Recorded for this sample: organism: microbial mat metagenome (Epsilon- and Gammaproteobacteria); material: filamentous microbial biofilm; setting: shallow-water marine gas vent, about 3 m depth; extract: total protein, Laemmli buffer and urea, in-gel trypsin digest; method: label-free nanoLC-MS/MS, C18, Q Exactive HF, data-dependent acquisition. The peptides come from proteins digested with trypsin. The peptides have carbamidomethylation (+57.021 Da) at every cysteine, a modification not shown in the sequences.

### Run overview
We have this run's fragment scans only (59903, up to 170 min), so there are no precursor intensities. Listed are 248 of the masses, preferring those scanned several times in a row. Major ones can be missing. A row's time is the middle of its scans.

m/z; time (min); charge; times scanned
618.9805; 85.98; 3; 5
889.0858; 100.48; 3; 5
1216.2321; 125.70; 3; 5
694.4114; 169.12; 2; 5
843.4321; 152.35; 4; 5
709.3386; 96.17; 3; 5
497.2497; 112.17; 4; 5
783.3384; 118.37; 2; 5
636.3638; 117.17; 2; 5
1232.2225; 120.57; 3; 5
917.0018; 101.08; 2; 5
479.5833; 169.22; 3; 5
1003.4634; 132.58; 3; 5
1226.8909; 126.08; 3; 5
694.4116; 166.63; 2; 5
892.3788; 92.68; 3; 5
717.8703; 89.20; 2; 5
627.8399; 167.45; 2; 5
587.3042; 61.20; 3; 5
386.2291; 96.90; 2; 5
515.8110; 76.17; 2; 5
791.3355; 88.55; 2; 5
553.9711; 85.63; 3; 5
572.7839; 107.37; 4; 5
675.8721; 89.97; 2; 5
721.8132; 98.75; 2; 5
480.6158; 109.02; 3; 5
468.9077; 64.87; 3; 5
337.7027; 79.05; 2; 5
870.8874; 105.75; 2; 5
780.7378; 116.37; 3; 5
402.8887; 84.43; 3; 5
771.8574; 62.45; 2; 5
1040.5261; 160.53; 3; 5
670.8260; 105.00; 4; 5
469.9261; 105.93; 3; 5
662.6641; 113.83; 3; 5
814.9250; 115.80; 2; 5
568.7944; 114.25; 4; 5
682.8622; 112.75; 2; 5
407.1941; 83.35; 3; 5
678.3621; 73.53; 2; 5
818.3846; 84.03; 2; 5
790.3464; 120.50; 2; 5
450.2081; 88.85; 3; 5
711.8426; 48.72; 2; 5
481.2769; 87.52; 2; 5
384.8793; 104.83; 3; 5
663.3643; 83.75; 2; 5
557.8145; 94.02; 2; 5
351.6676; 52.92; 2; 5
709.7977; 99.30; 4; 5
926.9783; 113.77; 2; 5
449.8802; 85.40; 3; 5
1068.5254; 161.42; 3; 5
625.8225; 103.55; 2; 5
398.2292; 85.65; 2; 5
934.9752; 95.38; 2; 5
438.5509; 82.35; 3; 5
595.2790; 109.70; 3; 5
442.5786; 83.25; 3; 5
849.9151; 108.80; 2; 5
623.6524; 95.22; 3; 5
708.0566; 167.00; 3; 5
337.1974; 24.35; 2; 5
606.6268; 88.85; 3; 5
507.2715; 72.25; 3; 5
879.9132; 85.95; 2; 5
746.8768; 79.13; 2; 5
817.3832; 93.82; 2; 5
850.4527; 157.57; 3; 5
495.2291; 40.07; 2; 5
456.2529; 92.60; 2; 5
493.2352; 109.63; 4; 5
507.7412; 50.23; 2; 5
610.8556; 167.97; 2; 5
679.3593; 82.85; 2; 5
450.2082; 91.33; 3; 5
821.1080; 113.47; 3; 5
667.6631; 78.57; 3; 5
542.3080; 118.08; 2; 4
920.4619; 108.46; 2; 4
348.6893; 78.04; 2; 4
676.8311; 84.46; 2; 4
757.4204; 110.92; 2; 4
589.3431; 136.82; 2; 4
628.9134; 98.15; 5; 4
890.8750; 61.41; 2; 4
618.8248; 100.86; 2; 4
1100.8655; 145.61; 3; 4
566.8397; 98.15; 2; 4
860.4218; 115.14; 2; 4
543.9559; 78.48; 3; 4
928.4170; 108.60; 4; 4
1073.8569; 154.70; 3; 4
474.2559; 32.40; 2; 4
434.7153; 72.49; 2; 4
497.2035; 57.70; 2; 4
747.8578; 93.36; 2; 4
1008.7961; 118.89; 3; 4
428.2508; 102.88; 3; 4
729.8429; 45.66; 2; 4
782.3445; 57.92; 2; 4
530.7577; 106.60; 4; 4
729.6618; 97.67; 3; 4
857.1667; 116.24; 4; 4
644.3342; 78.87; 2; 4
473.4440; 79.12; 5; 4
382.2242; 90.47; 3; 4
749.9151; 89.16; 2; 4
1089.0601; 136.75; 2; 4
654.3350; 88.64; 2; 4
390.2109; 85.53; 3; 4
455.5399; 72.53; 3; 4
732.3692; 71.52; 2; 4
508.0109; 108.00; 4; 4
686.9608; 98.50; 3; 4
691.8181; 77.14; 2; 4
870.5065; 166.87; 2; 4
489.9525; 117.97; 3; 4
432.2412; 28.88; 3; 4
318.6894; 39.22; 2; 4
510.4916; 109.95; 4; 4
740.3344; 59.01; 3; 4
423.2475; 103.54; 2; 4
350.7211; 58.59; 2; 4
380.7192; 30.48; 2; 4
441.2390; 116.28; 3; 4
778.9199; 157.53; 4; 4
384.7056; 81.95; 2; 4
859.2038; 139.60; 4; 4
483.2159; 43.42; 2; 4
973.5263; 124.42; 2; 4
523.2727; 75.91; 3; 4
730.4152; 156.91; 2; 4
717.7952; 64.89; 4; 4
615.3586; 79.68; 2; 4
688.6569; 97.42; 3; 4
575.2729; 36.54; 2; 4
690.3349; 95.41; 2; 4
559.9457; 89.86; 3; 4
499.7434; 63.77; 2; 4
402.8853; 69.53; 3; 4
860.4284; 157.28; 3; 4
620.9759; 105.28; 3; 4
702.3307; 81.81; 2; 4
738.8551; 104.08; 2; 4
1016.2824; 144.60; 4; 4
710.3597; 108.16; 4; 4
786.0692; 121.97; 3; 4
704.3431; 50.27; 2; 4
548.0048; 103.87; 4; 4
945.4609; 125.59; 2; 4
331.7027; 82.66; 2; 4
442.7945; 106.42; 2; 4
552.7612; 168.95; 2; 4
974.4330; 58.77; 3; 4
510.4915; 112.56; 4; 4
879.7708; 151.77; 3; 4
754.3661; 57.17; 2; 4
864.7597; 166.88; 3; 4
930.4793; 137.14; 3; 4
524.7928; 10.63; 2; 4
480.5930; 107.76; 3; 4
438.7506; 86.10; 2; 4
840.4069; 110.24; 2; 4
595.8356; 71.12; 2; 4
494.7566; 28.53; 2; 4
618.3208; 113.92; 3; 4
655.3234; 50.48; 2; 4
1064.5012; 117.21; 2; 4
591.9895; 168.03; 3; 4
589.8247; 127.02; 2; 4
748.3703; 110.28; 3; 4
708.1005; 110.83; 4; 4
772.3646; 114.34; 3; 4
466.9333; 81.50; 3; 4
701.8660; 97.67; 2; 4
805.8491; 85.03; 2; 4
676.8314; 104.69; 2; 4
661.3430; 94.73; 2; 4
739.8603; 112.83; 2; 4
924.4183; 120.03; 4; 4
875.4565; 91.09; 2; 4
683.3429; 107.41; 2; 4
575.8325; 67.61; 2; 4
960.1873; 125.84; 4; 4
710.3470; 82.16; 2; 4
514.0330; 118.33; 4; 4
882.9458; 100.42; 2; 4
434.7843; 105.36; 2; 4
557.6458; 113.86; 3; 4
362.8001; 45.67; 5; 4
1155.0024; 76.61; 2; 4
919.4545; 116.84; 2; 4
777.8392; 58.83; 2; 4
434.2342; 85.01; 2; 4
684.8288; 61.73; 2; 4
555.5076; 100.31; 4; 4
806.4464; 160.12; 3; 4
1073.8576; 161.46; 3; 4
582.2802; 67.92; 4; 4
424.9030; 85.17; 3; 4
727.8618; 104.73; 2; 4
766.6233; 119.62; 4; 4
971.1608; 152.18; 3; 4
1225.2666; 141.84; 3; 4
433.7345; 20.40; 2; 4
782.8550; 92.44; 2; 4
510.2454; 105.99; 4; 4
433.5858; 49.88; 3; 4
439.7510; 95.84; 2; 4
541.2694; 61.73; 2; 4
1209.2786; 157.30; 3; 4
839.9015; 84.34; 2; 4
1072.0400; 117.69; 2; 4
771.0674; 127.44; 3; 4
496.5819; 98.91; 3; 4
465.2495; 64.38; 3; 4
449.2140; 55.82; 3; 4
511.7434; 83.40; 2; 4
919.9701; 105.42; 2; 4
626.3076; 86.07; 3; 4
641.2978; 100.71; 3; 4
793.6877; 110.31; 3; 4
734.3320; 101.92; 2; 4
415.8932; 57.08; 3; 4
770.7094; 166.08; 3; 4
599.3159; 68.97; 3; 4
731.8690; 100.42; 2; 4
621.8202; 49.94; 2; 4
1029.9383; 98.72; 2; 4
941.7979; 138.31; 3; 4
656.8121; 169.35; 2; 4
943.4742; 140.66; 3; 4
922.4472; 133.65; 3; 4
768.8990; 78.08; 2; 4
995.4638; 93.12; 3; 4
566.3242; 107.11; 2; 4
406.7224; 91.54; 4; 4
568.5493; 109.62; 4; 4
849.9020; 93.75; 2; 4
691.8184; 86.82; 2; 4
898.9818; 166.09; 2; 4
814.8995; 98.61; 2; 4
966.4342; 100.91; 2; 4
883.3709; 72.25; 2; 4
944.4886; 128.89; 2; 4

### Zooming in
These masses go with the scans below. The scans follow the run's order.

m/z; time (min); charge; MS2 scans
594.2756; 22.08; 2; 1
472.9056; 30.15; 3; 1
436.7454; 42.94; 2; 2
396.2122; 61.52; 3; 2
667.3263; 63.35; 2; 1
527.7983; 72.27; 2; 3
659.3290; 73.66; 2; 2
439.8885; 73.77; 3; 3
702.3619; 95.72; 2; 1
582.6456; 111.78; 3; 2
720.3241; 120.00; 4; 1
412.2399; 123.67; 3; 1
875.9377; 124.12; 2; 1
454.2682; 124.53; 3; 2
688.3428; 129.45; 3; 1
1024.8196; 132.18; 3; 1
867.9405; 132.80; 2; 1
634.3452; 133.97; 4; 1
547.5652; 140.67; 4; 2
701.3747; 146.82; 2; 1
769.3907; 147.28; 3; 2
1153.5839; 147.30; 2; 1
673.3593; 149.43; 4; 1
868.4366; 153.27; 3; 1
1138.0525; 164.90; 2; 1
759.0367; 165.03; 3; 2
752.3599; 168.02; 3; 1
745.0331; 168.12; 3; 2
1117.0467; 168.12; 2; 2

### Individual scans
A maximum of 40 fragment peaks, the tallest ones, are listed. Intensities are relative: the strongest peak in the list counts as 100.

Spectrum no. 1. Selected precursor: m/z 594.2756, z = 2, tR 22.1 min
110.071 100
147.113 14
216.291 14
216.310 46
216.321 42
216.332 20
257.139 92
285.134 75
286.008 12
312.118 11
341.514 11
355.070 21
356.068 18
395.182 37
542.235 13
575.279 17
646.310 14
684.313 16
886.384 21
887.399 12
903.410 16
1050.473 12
Peptide: HFQEAANNEK (prob. 99%)
Peak identities: 110.071 [immonium H], 147.113 [y1], 257.139 [a2], 285.134 [b2], 395.182 [b3-H2O], 542.235 [b4], 575.279 [y5], 646.310 [y6], 684.313 [b6], 886.384 [y8-NH3], 903.410 [y8], 1050.473 [y9]

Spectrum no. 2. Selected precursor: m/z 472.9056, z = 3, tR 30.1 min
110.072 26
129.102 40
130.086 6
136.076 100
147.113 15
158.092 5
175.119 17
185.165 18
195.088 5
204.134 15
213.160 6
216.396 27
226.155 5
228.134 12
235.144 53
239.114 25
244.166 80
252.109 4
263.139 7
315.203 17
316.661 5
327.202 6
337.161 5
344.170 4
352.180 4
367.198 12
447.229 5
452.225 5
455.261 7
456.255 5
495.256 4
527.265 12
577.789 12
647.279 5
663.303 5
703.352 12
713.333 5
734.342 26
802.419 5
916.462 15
Peptide: YVTHNVAHQYGK (prob. 99%)
Peak identities: 110.072 [immonium H], 129.102 [y1-H2O], 130.086 [y1-NH3], 136.076 [immonium Y], 147.113 [y1], 204.134 [y2], 235.144 [a2], 239.114 [internal-TH], 252.109 [internal-HN], 263.139 [b2], 316.661 [y5++], 337.161 [internal-AHQ], 352.180 [y6++], 367.198 [y3], 452.225 [internal-VTHN], 495.256 [y4], 527.265 [y9++], 577.789 [y10++], 703.352 [y6], 802.419 [y7], 916.462 [y8]

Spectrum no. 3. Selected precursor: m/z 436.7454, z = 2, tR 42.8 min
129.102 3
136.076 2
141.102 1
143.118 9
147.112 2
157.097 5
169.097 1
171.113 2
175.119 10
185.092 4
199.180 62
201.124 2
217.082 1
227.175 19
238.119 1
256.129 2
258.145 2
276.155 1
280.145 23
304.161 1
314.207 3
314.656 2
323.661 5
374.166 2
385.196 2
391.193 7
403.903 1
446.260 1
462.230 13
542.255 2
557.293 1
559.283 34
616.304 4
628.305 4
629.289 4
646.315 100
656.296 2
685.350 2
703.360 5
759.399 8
Peptide: LISPASER (prob. 99%)
Peak identities: 141.102 [internal-PA-CO], 157.097 [internal-SP-CO], 169.097 [internal-PA], 175.119 [y1], 185.092 [internal-SP], 199.180 [a2], 201.124 [internal-IS], 217.082 [internal-SE], 227.175 [b2], 238.119 [internal-SPA-H2O], 256.129 [internal-SPA], 280.145 [y5++], 304.161 [y2], 314.207 [b3], 314.656 [y6-H2O++], 323.661 [y6++], 374.166 [y3-NH3], 391.193 [y3], 462.230 [y4], 542.255 [y5-NH3], 559.283 [y5], 628.305 [y6-H2O], 629.289 [y6-NH3], 646.315 [y6], 759.399 [y7]

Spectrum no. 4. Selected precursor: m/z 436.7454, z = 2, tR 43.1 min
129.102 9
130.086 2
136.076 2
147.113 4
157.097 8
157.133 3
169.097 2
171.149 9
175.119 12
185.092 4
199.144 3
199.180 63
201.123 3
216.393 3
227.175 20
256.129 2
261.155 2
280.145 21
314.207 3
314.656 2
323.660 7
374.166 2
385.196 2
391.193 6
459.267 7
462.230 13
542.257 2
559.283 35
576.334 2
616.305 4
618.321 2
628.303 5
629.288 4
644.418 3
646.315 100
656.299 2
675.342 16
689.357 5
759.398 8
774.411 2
The same precursor as scan 3 and at about the same time. The peaks in common include scan 3's y1, y3, y4, y5, y5++, y6, y6++ and y7.
Peptide: LISPASER (prob. 99%)
Peak identities: 157.097 [internal-SP-CO], 169.097 [internal-PA], 175.119 [y1], 185.092 [internal-SP], 199.180 [a2], 201.123 [internal-IS], 227.175 [b2], 256.129 [internal-SPA], 280.145 [y5++], 314.207 [b3], 314.656 [y6-H2O++], 323.660 [y6++], 374.166 [y3-NH3], 391.193 [y3], 462.230 [y4], 542.257 [y5-NH3], 559.283 [y5], 628.303 [y6-H2O], 629.288 [y6-NH3], 646.315 [y6], 759.398 [y7]

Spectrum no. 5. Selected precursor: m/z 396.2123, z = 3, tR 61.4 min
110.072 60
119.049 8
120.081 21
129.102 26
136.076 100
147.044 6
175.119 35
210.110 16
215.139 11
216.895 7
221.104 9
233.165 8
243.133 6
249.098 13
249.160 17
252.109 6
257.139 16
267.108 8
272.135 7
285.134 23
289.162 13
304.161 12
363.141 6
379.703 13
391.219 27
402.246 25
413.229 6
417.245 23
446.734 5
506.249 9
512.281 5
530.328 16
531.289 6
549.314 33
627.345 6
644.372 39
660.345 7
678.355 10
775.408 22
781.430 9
Peptide: YLEHNILER (prob. 99%)
Peak identities: 110.072 [immonium H], 136.076 [immonium Y], 175.119 [y1], 215.139 [internal-LE-CO], 243.133 [internal-LE], 249.098 [internal-EH-H2O], 249.160 [a2], 252.109 [internal-HN], 267.108 [internal-EH], 304.161 [y2], 391.219 [y6++], 417.245 [y3], 446.734 [y7-H2O++], 512.281 [y8++], 530.328 [y4], 627.345 [y5-NH3], 644.372 [y5], 781.430 [y6]

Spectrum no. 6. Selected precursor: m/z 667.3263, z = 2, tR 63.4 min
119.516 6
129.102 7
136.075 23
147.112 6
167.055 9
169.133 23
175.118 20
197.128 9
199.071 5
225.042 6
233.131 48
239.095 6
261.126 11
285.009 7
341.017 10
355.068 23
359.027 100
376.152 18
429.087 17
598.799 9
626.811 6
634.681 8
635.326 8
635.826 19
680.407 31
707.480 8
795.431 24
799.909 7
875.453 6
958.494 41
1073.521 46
Peptide: M(ox)LDYDYTIKR (prob. 99%)
Peak identities: 136.075 [immonium Y], 175.118 [y1], 197.128 [b2-CH4SO], 233.131 [a2], 261.126 [b2], 376.152 [b3], 635.326 [prec-CH4SO++], 680.407 [y5], 795.431 [y6], 958.494 [y7], 1073.521 [y8]

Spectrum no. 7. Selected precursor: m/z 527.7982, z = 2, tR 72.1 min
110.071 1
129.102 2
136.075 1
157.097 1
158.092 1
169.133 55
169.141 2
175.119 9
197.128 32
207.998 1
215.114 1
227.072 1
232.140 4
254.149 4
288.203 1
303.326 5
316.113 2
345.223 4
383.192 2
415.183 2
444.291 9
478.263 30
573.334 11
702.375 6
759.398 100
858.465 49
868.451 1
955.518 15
Peptide: VPVGEEVLGR (prob. 99%)
Peak identities: 129.102 [internal-VG-CO], 157.097 [internal-VG], 158.092 [y1-NH3], 169.133 [a2], 175.119 [y1], 197.128 [b2], 215.114 [y2-NH3], 232.140 [y2], 254.149 [internal-PVG], 316.113 [internal-GEE], 345.223 [y3], 383.192 [internal-PVGE], 415.183 [internal-VGEE], 444.291 [y4], 478.263 [y9++], 573.334 [y5], 702.375 [y6], 759.398 [y7], 858.465 [y8], 955.518 [y9]

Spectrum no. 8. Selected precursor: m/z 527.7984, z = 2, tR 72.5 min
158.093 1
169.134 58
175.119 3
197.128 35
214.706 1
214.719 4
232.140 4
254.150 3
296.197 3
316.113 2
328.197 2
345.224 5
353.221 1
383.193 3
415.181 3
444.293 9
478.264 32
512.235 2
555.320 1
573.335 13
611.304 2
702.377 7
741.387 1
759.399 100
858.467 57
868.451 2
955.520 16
Same precursor as scan 7 and at about the same time. Shared peaks include scan 7's y3, y4, y5, y6, y7, y8, y9 and y9++.
Peptide: VPVGEEVLGR (prob. 99%)
Peak identities: 158.093 [y1-NH3], 169.134 [a2], 175.119 [y1], 197.128 [b2], 232.140 [y2], 254.150 [internal-PVG], 296.197 [b3], 316.113 [internal-GEE], 328.197 [y3-NH3], 345.224 [y3], 353.221 [b4], 383.193 [internal-PVGE], 415.181 [internal-VGEE], 444.293 [y4], 478.264 [y9++], 512.235 [internal-PVGEE], 555.320 [y5-H2O], 573.335 [y5], 611.304 [b6], 702.377 [y6], 741.387 [y7-H2O], 759.399 [y7], 858.467 [y8], 955.520 [y9]

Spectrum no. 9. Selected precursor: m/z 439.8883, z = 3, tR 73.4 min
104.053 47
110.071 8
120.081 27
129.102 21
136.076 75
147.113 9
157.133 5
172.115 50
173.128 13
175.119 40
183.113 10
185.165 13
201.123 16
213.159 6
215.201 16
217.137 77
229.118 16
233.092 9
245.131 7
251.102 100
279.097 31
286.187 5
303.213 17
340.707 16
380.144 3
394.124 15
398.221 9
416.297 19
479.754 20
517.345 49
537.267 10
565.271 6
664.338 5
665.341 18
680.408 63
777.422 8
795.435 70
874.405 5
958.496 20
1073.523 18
Against scan 6, this peptide measures about 15.99 Da lighter. Recurring here: scan 6's y1, y5, y6, y7 and y8. Shifted by that mass: scan 6's b2 to 245.131.
Peptide: MLDYDYTIKR (prob. 99%)
Peak identities: 104.053 [immonium M], 136.076 [immonium Y], 175.119 [y1], 201.123 [internal-LD-CO], 217.137 [a2], 229.118 [internal-LD], 245.131 [b2], 251.102 [internal-DY-CO], 279.097 [internal-DY], 286.187 [y2-NH3], 303.213 [y2], 340.707 [y5++], 380.144 [internal-DYT], 394.124 [internal-DYD], 398.221 [y6++], 416.297 [y3], 479.754 [y7++], 517.345 [y4], 537.267 [y8++], 680.408 [y5], 777.422 [y6-H2O], 795.435 [y6], 958.496 [y7], 1073.523 [y8]

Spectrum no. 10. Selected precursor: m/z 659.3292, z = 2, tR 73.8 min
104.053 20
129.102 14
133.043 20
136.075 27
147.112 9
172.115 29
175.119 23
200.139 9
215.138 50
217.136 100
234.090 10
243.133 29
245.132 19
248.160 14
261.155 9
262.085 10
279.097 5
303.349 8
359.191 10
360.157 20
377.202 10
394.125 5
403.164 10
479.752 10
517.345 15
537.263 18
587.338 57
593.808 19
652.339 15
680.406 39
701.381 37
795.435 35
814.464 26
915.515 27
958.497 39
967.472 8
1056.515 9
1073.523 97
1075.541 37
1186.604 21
Same neutral mass as scan 9, at another charge and at about the same time. Shared peaks include scan 9's y1, y4, y5, y6, y7, y7++, y8 and y8++.
Peptide: MLDYDYTIKR (prob. 99%)
Peak identities: 104.053 [immonium M], 136.075 [immonium Y], 175.119 [y1], 215.138 [internal-TI], 217.136 [a2], 245.132 [b2], 279.097 [internal-DY], 360.157 [b3], 394.125 [internal-DYD], 479.752 [y7++], 517.345 [y4], 537.263 [y8++], 593.808 [y9++], 680.406 [y5], 795.435 [y6], 958.497 [y7], 1073.523 [y8], 1186.604 [y9]

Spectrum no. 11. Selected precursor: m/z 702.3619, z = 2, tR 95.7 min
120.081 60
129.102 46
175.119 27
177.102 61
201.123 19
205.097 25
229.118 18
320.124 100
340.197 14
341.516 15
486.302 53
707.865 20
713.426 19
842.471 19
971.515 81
Peptide: GFDIEELNPNKK (prob. 99%)
Peak identities: 120.081 [immonium F], 129.102 [y1-H2O], 177.102 [a2], 201.123 [internal-DI-CO], 205.097 [b2], 229.118 [internal-DI], 320.124 [b3], 340.197 [internal-PNK], 486.302 [y4], 713.426 [y6], 842.471 [y7], 971.515 [y8]

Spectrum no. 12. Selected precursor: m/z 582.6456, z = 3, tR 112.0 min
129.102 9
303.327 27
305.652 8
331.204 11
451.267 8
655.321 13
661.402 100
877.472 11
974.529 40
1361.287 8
Peptide: KWDQTIPTDPLVYR(me) (prob. 40%); or other (prob. 60%)
Peak identities: 331.204 [y5++], 451.267 [y3], 661.402 [y5], 877.472 [y7], 974.529 [y8]

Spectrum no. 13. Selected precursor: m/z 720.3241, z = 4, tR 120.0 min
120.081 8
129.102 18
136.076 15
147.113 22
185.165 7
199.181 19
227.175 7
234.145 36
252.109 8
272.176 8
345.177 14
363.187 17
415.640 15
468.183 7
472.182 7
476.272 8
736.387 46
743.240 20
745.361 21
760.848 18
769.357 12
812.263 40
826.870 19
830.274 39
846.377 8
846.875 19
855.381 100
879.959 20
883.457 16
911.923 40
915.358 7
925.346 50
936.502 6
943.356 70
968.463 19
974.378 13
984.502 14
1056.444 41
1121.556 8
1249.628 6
Peptide: NHSECDSLLIGDQCGAHTFPYLESK (prob. 98%)
Peak identities: 120.081 [immonium F], 129.102 [y1-H2O], 136.076 [immonium Y], 147.113 [y1], 199.181 [internal-LL-CO], 227.175 [internal-LL], 234.145 [y2], 252.109 [b2], 345.177 [y3-H2O], 363.187 [y3], 415.640 [b7++], 468.183 [b4], 472.182 [b8++], 476.272 [y4], 736.387 [y6], 743.240 [b6], 760.848 [y13-NH3++], 769.357 [y13++], 812.263 [b7-H2O], 826.870 [y14++], 830.274 [b7], 846.377 [y15-H2O++], 846.875 [y15-NH3++], 855.381 [y15++], 883.457 [y7], 911.923 [y16++], 915.358 [a8], 925.346 [b8-H2O], 943.356 [b8], 968.463 [y17++], 984.502 [y8], 1056.444 [b9], 1121.556 [y9], 1249.628 [y11]

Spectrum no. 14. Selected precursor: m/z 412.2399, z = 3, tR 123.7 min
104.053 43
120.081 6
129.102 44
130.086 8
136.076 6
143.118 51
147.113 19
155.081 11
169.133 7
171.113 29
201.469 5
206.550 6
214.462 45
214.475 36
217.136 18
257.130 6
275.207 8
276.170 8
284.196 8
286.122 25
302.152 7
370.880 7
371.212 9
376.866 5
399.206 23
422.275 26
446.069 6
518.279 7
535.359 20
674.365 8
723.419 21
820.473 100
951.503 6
Peptide: IGIMPGMIFKK (prob. 99%)
Peak identities: 104.053 [immonium M], 120.081 [immonium F], 129.102 [y1-H2O], 130.086 [y1-NH3], 143.118 [a2], 147.113 [y1], 155.081 [internal-PG], 171.113 [b2], 275.207 [y2], 276.170 [internal-FK], 284.196 [b3], 286.122 [internal-MPG], 302.152 [internal-GIM], 399.206 [internal-GIMP], 422.275 [y3], 535.359 [y4], 674.365 [internal-PGMIFK], 723.419 [y6], 820.473 [y7]

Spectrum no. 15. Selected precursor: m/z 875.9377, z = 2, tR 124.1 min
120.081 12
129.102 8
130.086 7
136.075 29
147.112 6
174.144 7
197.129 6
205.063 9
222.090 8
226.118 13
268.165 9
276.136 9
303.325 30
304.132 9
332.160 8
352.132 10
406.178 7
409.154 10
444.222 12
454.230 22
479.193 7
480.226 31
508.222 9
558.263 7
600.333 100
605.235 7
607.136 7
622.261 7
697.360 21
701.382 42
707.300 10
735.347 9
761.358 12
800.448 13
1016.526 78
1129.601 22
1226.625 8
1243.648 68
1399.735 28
Peptide: GFM(ox)GVNISDLTPNLEK (prob. 99%)
Peak identities: 120.081 [immonium F], 129.102 [y1-H2O], 130.086 [y1-NH3], 147.112 [y1], 205.063 [internal-M(ox)G], 304.132 [internal-M(ox)GV], 352.132 [b3], 409.154 [b4], 444.222 [b5-CH4SO], 454.230 [internal-PNLE], 480.226 [a5], 508.222 [b5], 558.263 [b6-CH4SO], 600.333 [y5], 605.235 [b6-NH3], 622.261 [b6], 701.382 [y6], 735.347 [b7], 1016.526 [y9], 1129.601 [y10], 1226.625 [y11-NH3], 1243.648 [y11], 1399.735 [y13]

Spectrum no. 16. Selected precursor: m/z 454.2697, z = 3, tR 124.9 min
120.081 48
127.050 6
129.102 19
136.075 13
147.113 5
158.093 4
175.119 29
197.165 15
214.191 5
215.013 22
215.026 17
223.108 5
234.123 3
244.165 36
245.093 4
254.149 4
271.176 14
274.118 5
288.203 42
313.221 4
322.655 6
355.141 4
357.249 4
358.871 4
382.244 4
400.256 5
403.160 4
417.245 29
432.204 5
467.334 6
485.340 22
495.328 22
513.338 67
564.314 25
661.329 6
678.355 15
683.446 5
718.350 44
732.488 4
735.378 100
Peptide: KIASIIGNFELR (prob. 99%)
Peak identities: 120.081 [immonium F], 158.093 [y1-NH3], 175.119 [y1], 214.191 [a2], 271.176 [y2-NH3], 288.203 [y2], 313.221 [b3], 382.244 [b4-H2O], 400.256 [b4], 417.245 [y3], 485.340 [a5], 495.328 [b5-H2O], 513.338 [b5], 564.314 [y4], 661.329 [y5-NH3], 678.355 [y5], 683.446 [b7], 718.350 [y6-NH3], 735.378 [y6]

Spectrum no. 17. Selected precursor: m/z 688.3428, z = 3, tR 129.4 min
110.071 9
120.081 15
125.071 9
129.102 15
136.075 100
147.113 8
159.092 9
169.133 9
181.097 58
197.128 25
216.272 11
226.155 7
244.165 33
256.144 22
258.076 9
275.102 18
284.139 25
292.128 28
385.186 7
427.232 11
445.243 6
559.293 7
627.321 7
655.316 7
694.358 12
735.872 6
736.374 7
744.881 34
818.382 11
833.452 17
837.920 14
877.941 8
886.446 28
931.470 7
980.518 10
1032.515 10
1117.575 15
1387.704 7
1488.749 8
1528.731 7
Peptide: YQPWTGGGVHFSFLNQPK (prob. 99%)
Peak identities: 110.071 [immonium H], 120.081 [immonium F], 129.102 [y1-H2O], 136.075 [immonium Y], 147.113 [y1], 159.092 [immonium W], 226.155 [y2-H2O], 244.165 [y2], 256.144 [internal-PW-CO], 275.102 [b2-NH3], 284.139 [internal-PW], 292.128 [b2], 385.186 [internal-PWT], 559.293 [y9++], 694.358 [y13++], 735.872 [y14-H2O++], 736.374 [y14-NH3++], 744.881 [y14++], 833.452 [y7], 837.920 [y15++], 877.941 [y16-NH3++], 886.446 [y16++], 980.518 [y8], 1117.575 [y9], 1387.704 [y13], 1488.749 [y14]

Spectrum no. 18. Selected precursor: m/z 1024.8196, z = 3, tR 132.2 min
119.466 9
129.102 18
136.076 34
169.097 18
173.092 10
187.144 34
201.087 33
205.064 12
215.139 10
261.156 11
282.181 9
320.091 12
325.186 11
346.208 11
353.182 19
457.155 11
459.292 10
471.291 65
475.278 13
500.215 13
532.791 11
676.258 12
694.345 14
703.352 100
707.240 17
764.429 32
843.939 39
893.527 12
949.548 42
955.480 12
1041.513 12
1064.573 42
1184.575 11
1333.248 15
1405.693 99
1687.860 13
Peptide: EAM(ox)GMDAGDIFMTPALPEDN(deam)GKGFTLAQK (prob. 80%); or other (prob. 20%)
Peak identities: 129.102 [y1-H2O], 169.097 [internal-PA], 173.092 [a2], 187.144 [internal-TL-CO], 201.087 [b2], 205.064 [internal-M(ox)G], 215.139 [internal-TL], 282.181 [internal-PAL], 346.208 [y3], 457.155 [internal-PEDN(deam)], 459.292 [y4], 475.278 [y9++], 532.791 [y10++], 694.345 [y13-H2O++], 703.352 [y13++], 764.429 [y7], 843.939 [y16++], 949.548 [y9], 1064.573 [y10], 1405.693 [y13]

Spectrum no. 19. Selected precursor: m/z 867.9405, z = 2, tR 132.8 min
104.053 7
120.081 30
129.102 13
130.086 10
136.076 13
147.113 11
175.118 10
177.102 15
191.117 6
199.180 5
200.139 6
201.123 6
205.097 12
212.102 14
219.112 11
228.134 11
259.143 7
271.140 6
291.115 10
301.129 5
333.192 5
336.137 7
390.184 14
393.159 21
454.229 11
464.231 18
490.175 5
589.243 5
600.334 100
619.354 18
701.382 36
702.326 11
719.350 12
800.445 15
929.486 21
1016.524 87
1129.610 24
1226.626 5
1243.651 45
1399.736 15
Against scan 15, the neutral mass is about 15.99 Da lighter. Recurring here: that scan's y1, y5, y6, y9, y10, y11 and y13. Moved by the same mass: that scan's b3 to 336.137, b4 to 393.159, b7 to 719.350.
Peptide: GFMGVNISDLTPNLEK (prob. 99%)
Peak identities: 104.053 [immonium M], 120.081 [immonium F], 129.102 [y1-H2O], 130.086 [y1-NH3], 147.113 [y1], 177.102 [a2], 200.139 [internal-NI-CO], 201.123 [internal-IS], 205.097 [b2], 212.102 [internal-PN], 228.134 [internal-NI], 271.140 [internal-GVN], 336.137 [b3], 393.159 [b4], 454.229 [internal-PNLE], 589.243 [b6-NH3], 600.334 [y5], 701.382 [y6], 702.326 [b7-NH3], 719.350 [b7], 929.486 [y8], 1016.524 [y9], 1129.610 [y10], 1226.626 [y11-NH3], 1243.651 [y11], 1399.736 [y13]

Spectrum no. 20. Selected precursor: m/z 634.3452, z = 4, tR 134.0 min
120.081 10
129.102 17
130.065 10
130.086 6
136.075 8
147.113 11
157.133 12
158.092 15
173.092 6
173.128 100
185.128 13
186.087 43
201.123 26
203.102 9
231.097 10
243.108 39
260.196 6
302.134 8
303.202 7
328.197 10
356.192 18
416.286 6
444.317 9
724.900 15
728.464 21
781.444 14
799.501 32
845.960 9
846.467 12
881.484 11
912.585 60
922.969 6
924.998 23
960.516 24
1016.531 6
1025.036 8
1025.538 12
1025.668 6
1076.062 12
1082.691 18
Peptide: SILATEASAELFDEEKLKDLALK (prob. 99%)
Peak identities: 120.081 [immonium F], 129.102 [y1-H2O], 130.086 [y1-NH3], 147.113 [y1], 157.133 [internal-LA-CO], 173.092 [internal-AT], 173.128 [a2], 185.128 [internal-LA], 201.123 [b2], 203.102 [internal-TE-CO], 231.097 [internal-TE], 260.196 [y2], 302.134 [internal-ATE], 444.317 [y4], 724.900 [y12++], 781.444 [y13++], 845.960 [y14++], 846.467 [y14++ iso1], 881.484 [y15++], 924.998 [y16++], 960.516 [y17++], 1016.531 [y18-NH3++], 1025.036 [y18++], 1025.538 [y18++ iso1]

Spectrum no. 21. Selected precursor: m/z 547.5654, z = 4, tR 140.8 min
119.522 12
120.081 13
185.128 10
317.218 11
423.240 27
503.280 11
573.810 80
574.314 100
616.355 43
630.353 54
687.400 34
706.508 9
Peptide: RLGPQHVGPFGLLQLAADGIK (prob. 90%)
Peak identities: 120.081 [immonium F], 185.128 [internal-LA], 317.218 [y3], 423.240 [b8++], 503.280 [y5], 573.810 [b11++], 574.314 [y6], 630.353 [b12++], 687.400 [y7]

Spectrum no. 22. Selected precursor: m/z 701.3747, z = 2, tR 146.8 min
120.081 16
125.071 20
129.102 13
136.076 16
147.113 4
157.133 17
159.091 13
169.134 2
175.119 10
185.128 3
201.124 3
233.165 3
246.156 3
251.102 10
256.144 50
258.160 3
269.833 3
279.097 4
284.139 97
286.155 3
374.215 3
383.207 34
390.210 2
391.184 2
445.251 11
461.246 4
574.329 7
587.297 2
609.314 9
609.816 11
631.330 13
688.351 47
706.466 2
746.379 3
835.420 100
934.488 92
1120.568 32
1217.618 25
Peptide: AIPWVFGWAQAR (prob. 99%)
Peak identities: 120.081 [immonium F], 157.133 [a2], 159.091 [immonium W], 175.119 [y1], 185.128 [b2], 246.156 [y2], 256.144 [internal-PW-CO], 258.160 [internal-WV-CO], 284.139 [internal-PW], 286.155 [internal-WV], 374.215 [y3], 383.207 [internal-PWV], 445.251 [y4], 587.297 [internal-PWVFG], 609.314 [y10++], 609.816 [y10++ iso1], 631.330 [y5], 688.351 [y6], 835.420 [y7], 934.488 [y8], 1120.568 [y9], 1217.618 [y10]

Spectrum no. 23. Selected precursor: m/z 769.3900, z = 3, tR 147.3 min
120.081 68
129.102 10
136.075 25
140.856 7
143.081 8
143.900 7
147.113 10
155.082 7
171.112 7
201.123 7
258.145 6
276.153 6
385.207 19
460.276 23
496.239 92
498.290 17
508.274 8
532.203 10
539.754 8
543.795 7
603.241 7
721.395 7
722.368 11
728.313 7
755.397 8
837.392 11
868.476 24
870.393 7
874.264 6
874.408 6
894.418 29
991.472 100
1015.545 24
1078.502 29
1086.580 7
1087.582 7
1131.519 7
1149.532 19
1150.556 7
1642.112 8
Peptide: LGVDIIEAGFAAASPGDFDAIEK (prob. 99%)
Peak identities: 120.081 [immonium F], 129.102 [y1-H2O], 143.081 [internal-AA], 147.113 [y1], 155.082 [internal-PG], 171.112 [b2], 258.145 [y2-H2O], 276.153 [y2], 385.207 [b4], 460.276 [y4], 496.239 [y9++], 498.290 [b5], 532.203 [internal-PGDFD], 539.754 [y10++], 603.241 [internal-PGDFDA], 722.368 [y6], 837.392 [y7], 868.476 [b9], 894.418 [y8], 991.472 [y9], 1015.545 [b10], 1078.502 [y10], 1086.580 [b11], 1087.582 [b11 iso1], 1131.519 [y11-H2O], 1149.532 [y11]

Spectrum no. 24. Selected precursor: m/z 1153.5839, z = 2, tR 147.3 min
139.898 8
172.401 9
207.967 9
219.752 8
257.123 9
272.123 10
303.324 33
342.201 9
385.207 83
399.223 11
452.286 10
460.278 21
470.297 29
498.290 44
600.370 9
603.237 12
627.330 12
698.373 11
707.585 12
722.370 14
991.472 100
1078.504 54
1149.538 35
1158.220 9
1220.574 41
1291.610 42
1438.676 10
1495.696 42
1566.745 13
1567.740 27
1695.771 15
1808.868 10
Same neutral mass as scan 23, at another charge and at about the same time. Shared peaks include that scan's b4, b5, y4, y6, y9, y10 and y11.
Peptide: LGVDIIEAGFAAASPGDFDAIEK (prob. 99%)
Peak identities: 272.123 [internal-GVD], 342.201 [internal-DII], 385.207 [b4], 460.278 [y4], 470.297 [a5], 498.290 [b5], 603.237 [internal-PGDFDA], 722.370 [y6], 991.472 [y9], 1078.504 [y10], 1149.538 [y11], 1220.574 [y12], 1291.610 [y13], 1438.676 [y14], 1495.696 [y15], 1566.745 [y16], 1695.771 [y17], 1808.868 [y18]

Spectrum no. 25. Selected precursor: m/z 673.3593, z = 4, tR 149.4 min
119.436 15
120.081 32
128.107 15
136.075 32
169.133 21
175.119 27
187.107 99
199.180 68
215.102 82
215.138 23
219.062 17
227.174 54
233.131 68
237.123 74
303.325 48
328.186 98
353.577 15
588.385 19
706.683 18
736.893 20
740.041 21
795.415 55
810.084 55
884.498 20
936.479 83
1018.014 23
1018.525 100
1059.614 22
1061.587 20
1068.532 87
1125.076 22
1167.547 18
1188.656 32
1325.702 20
Peptide: DVILITYGDQIFHEGETALATLNR picked at isotope +1 (prob. 90%)
Peak identities: 120.081 [immonium F], 136.075 [immonium Y], 175.119 [y1], 187.107 [a2], 215.102 [b2], 328.186 [b3], 936.479 [y17++], 1018.014 [y18++], 1018.525 [y18++ iso1], 1068.532 [y19++], 1125.076 [y20++]

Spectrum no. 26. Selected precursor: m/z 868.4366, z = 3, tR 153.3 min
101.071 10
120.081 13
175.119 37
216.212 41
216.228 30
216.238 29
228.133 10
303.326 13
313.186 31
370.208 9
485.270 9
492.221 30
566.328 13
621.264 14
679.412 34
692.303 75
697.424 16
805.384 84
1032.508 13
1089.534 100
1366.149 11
Peptide: IAQVATISANSDETIGNLIAEAMDR (prob. 90%)
Peak identities: 101.071 [immonium Q], 175.119 [y1], 228.133 [internal-QV], 313.186 [b3], 370.208 [internal-AQVA], 492.221 [y4], 566.328 [b6-H2O], 621.264 [y5], 679.412 [b7-H2O], 692.303 [y6], 697.424 [b7], 805.384 [y7], 1032.508 [y9], 1089.534 [y10]

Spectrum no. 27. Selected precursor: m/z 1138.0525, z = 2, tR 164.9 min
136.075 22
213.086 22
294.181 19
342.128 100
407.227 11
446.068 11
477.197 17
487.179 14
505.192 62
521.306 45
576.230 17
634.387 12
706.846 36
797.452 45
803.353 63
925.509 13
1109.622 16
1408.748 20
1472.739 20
Peptide: (+26)-EGEYANLSEM(ox)ALQYLGGIFK (prob. 90%)
Peak identities: 136.075 [immonium Y], 213.086 [b2], 294.181 [y2], 342.128 [b3], 477.197 [a4], 487.179 [b4-H2O], 505.192 [b4], 521.306 [y5], 576.230 [b5], 634.387 [y6], 797.452 [y7], 803.353 [b7], 925.509 [y8], 1109.622 [y10], 1408.748 [y13-CH4SO], 1472.739 [y13]

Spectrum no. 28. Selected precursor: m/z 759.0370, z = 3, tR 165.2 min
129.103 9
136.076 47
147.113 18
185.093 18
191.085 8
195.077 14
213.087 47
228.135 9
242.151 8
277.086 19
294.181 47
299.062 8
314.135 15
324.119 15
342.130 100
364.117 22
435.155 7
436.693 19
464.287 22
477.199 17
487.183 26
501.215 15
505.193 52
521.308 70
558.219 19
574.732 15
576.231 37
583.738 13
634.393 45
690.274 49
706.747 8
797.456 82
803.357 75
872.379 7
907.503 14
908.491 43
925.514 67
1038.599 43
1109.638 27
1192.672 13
Same neutral mass as scan 27, in a different charge state and at about the same time. Shared peaks include scan 27's b5, b7, y2, y5, y6, y7, y8 and y10.
Peptide: (+26)-EGEYANLSEM(ox)ALQYLGGIFK (prob. 90%)
Peak identities: 129.103 [y1-H2O], 136.076 [immonium Y], 147.113 [y1], 185.093 [a2], 195.077 [b2-H2O], 213.087 [b2], 228.135 [internal-NL], 242.151 [internal-LQ], 277.086 [internal-EM(ox)], 294.181 [y2], 314.135 [a3], 324.119 [b3-H2O], 342.130 [b3], 364.117 [internal-SEM(ox)], 435.155 [internal-SEM(ox)A], 464.287 [y4], 477.199 [a4], 487.183 [b4-H2O], 505.193 [b4], 521.308 [y5], 558.219 [b5-H2O], 576.231 [b5], 634.393 [y6], 690.274 [b6], 797.456 [y7], 803.357 [b7], 872.379 [b8-H2O], 908.491 [y8-NH3], 925.514 [y8], 1038.599 [y9], 1109.638 [y10], 1192.672 [y11-CH4SO]

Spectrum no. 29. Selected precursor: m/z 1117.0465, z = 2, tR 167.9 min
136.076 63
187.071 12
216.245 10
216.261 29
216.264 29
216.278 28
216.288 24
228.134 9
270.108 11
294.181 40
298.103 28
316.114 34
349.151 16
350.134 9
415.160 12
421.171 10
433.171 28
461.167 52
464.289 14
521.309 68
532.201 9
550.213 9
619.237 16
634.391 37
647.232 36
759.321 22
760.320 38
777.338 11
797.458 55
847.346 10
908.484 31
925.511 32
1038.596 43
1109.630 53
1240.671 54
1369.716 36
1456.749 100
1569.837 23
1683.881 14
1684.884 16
Relative to scan 28, this peptide measures about 42.01 Da lighter. Recurring here: that scan's y2, y4, y5, y6, y7, y8, y9 and y10.
Peptide: EGEYANLSEMALQYLGGIFK (prob. 99%)
Peak identities: 136.076 [immonium Y], 187.071 [b2], 228.134 [internal-NL], 294.181 [y2], 298.103 [b3-H2O], 316.114 [b3], 349.151 [internal-YAN], 350.134 [internal-GEY], 421.171 [internal-GEYA], 461.167 [b4-H2O], 464.289 [y4], 521.309 [y5], 532.201 [b5-H2O], 550.213 [b5], 634.391 [y6], 647.232 [b6-NH3], 759.321 [b7-H2O], 760.320 [b7-NH3], 777.338 [b7], 797.458 [y7], 847.346 [b8-NH3], 908.484 [y8-NH3], 925.511 [y8], 1038.596 [y9], 1109.630 [y10], 1240.671 [y11], 1369.716 [y12], 1456.749 [y13], 1569.837 [y14], 1683.881 [y15], 1684.884 [y15 iso1]

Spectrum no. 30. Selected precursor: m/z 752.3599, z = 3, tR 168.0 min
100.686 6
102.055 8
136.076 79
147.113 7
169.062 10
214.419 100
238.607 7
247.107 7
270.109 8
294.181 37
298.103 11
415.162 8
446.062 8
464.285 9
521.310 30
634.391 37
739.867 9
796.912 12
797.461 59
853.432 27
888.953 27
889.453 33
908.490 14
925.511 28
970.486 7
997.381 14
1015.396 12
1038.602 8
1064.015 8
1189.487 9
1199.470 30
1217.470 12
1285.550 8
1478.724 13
Against scan 29, this peptide measures about 21.98 Da heavier. Shared peaks include scan 29's y2, y4, y5, y6, y7, y8 and y9. Shifted by that mass: that scan's y13 to 1478.724.
Peptide: EGEYANLSEMALQYLGGIFK with a sodium ion in place of a proton (+21.982 Da); the site is not settled (prob. 90%)
Peak identities: 102.055 [a1], 136.076 [immonium Y], 147.113 [y1], 169.062 [b2-H2O], 294.181 [y2], 298.103 [b3-H2O], 464.285 [y4], 521.310 [y5], 634.391 [y6], 739.867 [y13++], 797.461 [y7], 853.432 [y15++], 888.953 [y16++], 889.453 [y16++ iso1], 908.490 [y8-NH3], 925.511 [y8], 970.486 [y17++], 997.381 [b9-H2O], 1015.396 [b9], 1038.602 [y9], 1199.470 [b11-H2O], 1217.470 [b11], 1478.724 [y13]

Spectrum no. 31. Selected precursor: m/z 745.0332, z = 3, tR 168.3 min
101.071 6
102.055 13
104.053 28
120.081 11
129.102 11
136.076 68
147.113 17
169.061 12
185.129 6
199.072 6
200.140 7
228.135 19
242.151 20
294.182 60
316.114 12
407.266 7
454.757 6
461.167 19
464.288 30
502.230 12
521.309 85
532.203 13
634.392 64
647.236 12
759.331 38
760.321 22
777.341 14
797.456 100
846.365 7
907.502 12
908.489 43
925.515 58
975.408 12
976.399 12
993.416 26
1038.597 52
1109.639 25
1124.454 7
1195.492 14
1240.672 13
The same neutral mass as scan 29, in a different charge state and at about the same time. Shared peaks include scan 29's y4, y5, y6, y7, y8, y9, y10 and y11.
Peptide: EGEYANLSEMALQYLGGIFK (prob. 99%)
Peak identities: 101.071 [immonium Q], 102.055 [a1], 104.053 [immonium M], 120.081 [immonium F], 129.102 [y1-H2O], 136.076 [immonium Y], 147.113 [y1], 169.061 [b2-H2O], 185.129 [internal-AL], 200.140 [internal-NL-CO], 228.135 [internal-NL], 242.151 [internal-LQ], 294.182 [y2], 316.114 [b3], 407.266 [y3], 461.167 [b4-H2O], 464.288 [y4], 521.309 [y5], 532.203 [b5-H2O], 634.392 [y6], 647.236 [b6-NH3], 759.331 [b7-H2O], 760.321 [b7-NH3], 777.341 [b7], 797.456 [y7], 846.365 [b8-H2O], 908.489 [y8-NH3], 925.515 [y8], 975.408 [b9-H2O], 993.416 [b9], 1038.597 [y9], 1109.639 [y10], 1124.454 [b10], 1195.492 [b11], 1240.672 [y11]

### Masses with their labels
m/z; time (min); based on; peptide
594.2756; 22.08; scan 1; HFQEAANNEK
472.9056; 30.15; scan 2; YVTHNVAHQYGK
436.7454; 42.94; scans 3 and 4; LISPASER
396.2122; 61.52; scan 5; YLEHNILER
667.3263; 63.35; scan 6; M(ox)LDYDYTIKR
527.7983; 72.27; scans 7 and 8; VPVGEEVLGR
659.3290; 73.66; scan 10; MLDYDYTIKR
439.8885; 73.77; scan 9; MLDYDYTIKR
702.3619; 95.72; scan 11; GFDIEELNPNKK
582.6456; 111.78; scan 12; KWDQTIPTDPLVYR(me) (only a guess)
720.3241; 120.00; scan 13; NHSECDSLLIGDQCGAHTFPYLESK
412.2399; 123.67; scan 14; IGIMPGMIFKK
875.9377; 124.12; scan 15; GFM(ox)GVNISDLTPNLEK
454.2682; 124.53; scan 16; KIASIIGNFELR
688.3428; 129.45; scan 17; YQPWTGGGVHFSFLNQPK
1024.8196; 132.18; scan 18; EAM(ox)GMDAGDIFMTPALPEDN(deam)GKGFTLAQK (uncertain)
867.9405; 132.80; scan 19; GFMGVNISDLTPNLEK
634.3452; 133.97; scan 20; SILATEASAELFDEEKLKDLALK
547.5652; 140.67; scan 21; RLGPQHVGPFGLLQLAADGIK
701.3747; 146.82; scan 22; AIPWVFGWAQAR
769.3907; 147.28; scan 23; LGVDIIEAGFAAASPGDFDAIEK
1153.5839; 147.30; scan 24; LGVDIIEAGFAAASPGDFDAIEK
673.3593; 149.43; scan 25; DVILITYGDQIFHEGETALATLNR picked at isotope +1
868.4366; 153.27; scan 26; IAQVATISANSDETIGNLIAEAMDR
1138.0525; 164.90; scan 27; (+26)-EGEYANLSEM(ox)ALQYLGGIFK
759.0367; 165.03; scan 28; (+26)-EGEYANLSEM(ox)ALQYLGGIFK
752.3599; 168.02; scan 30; EGEYANLSEMALQYLGGIFK with a sodium ion in place of a proton (+21.982 Da) (unlocalised)
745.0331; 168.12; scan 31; EGEYANLSEMALQYLGGIFK
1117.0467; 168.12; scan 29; EGEYANLSEMALQYLGGIFK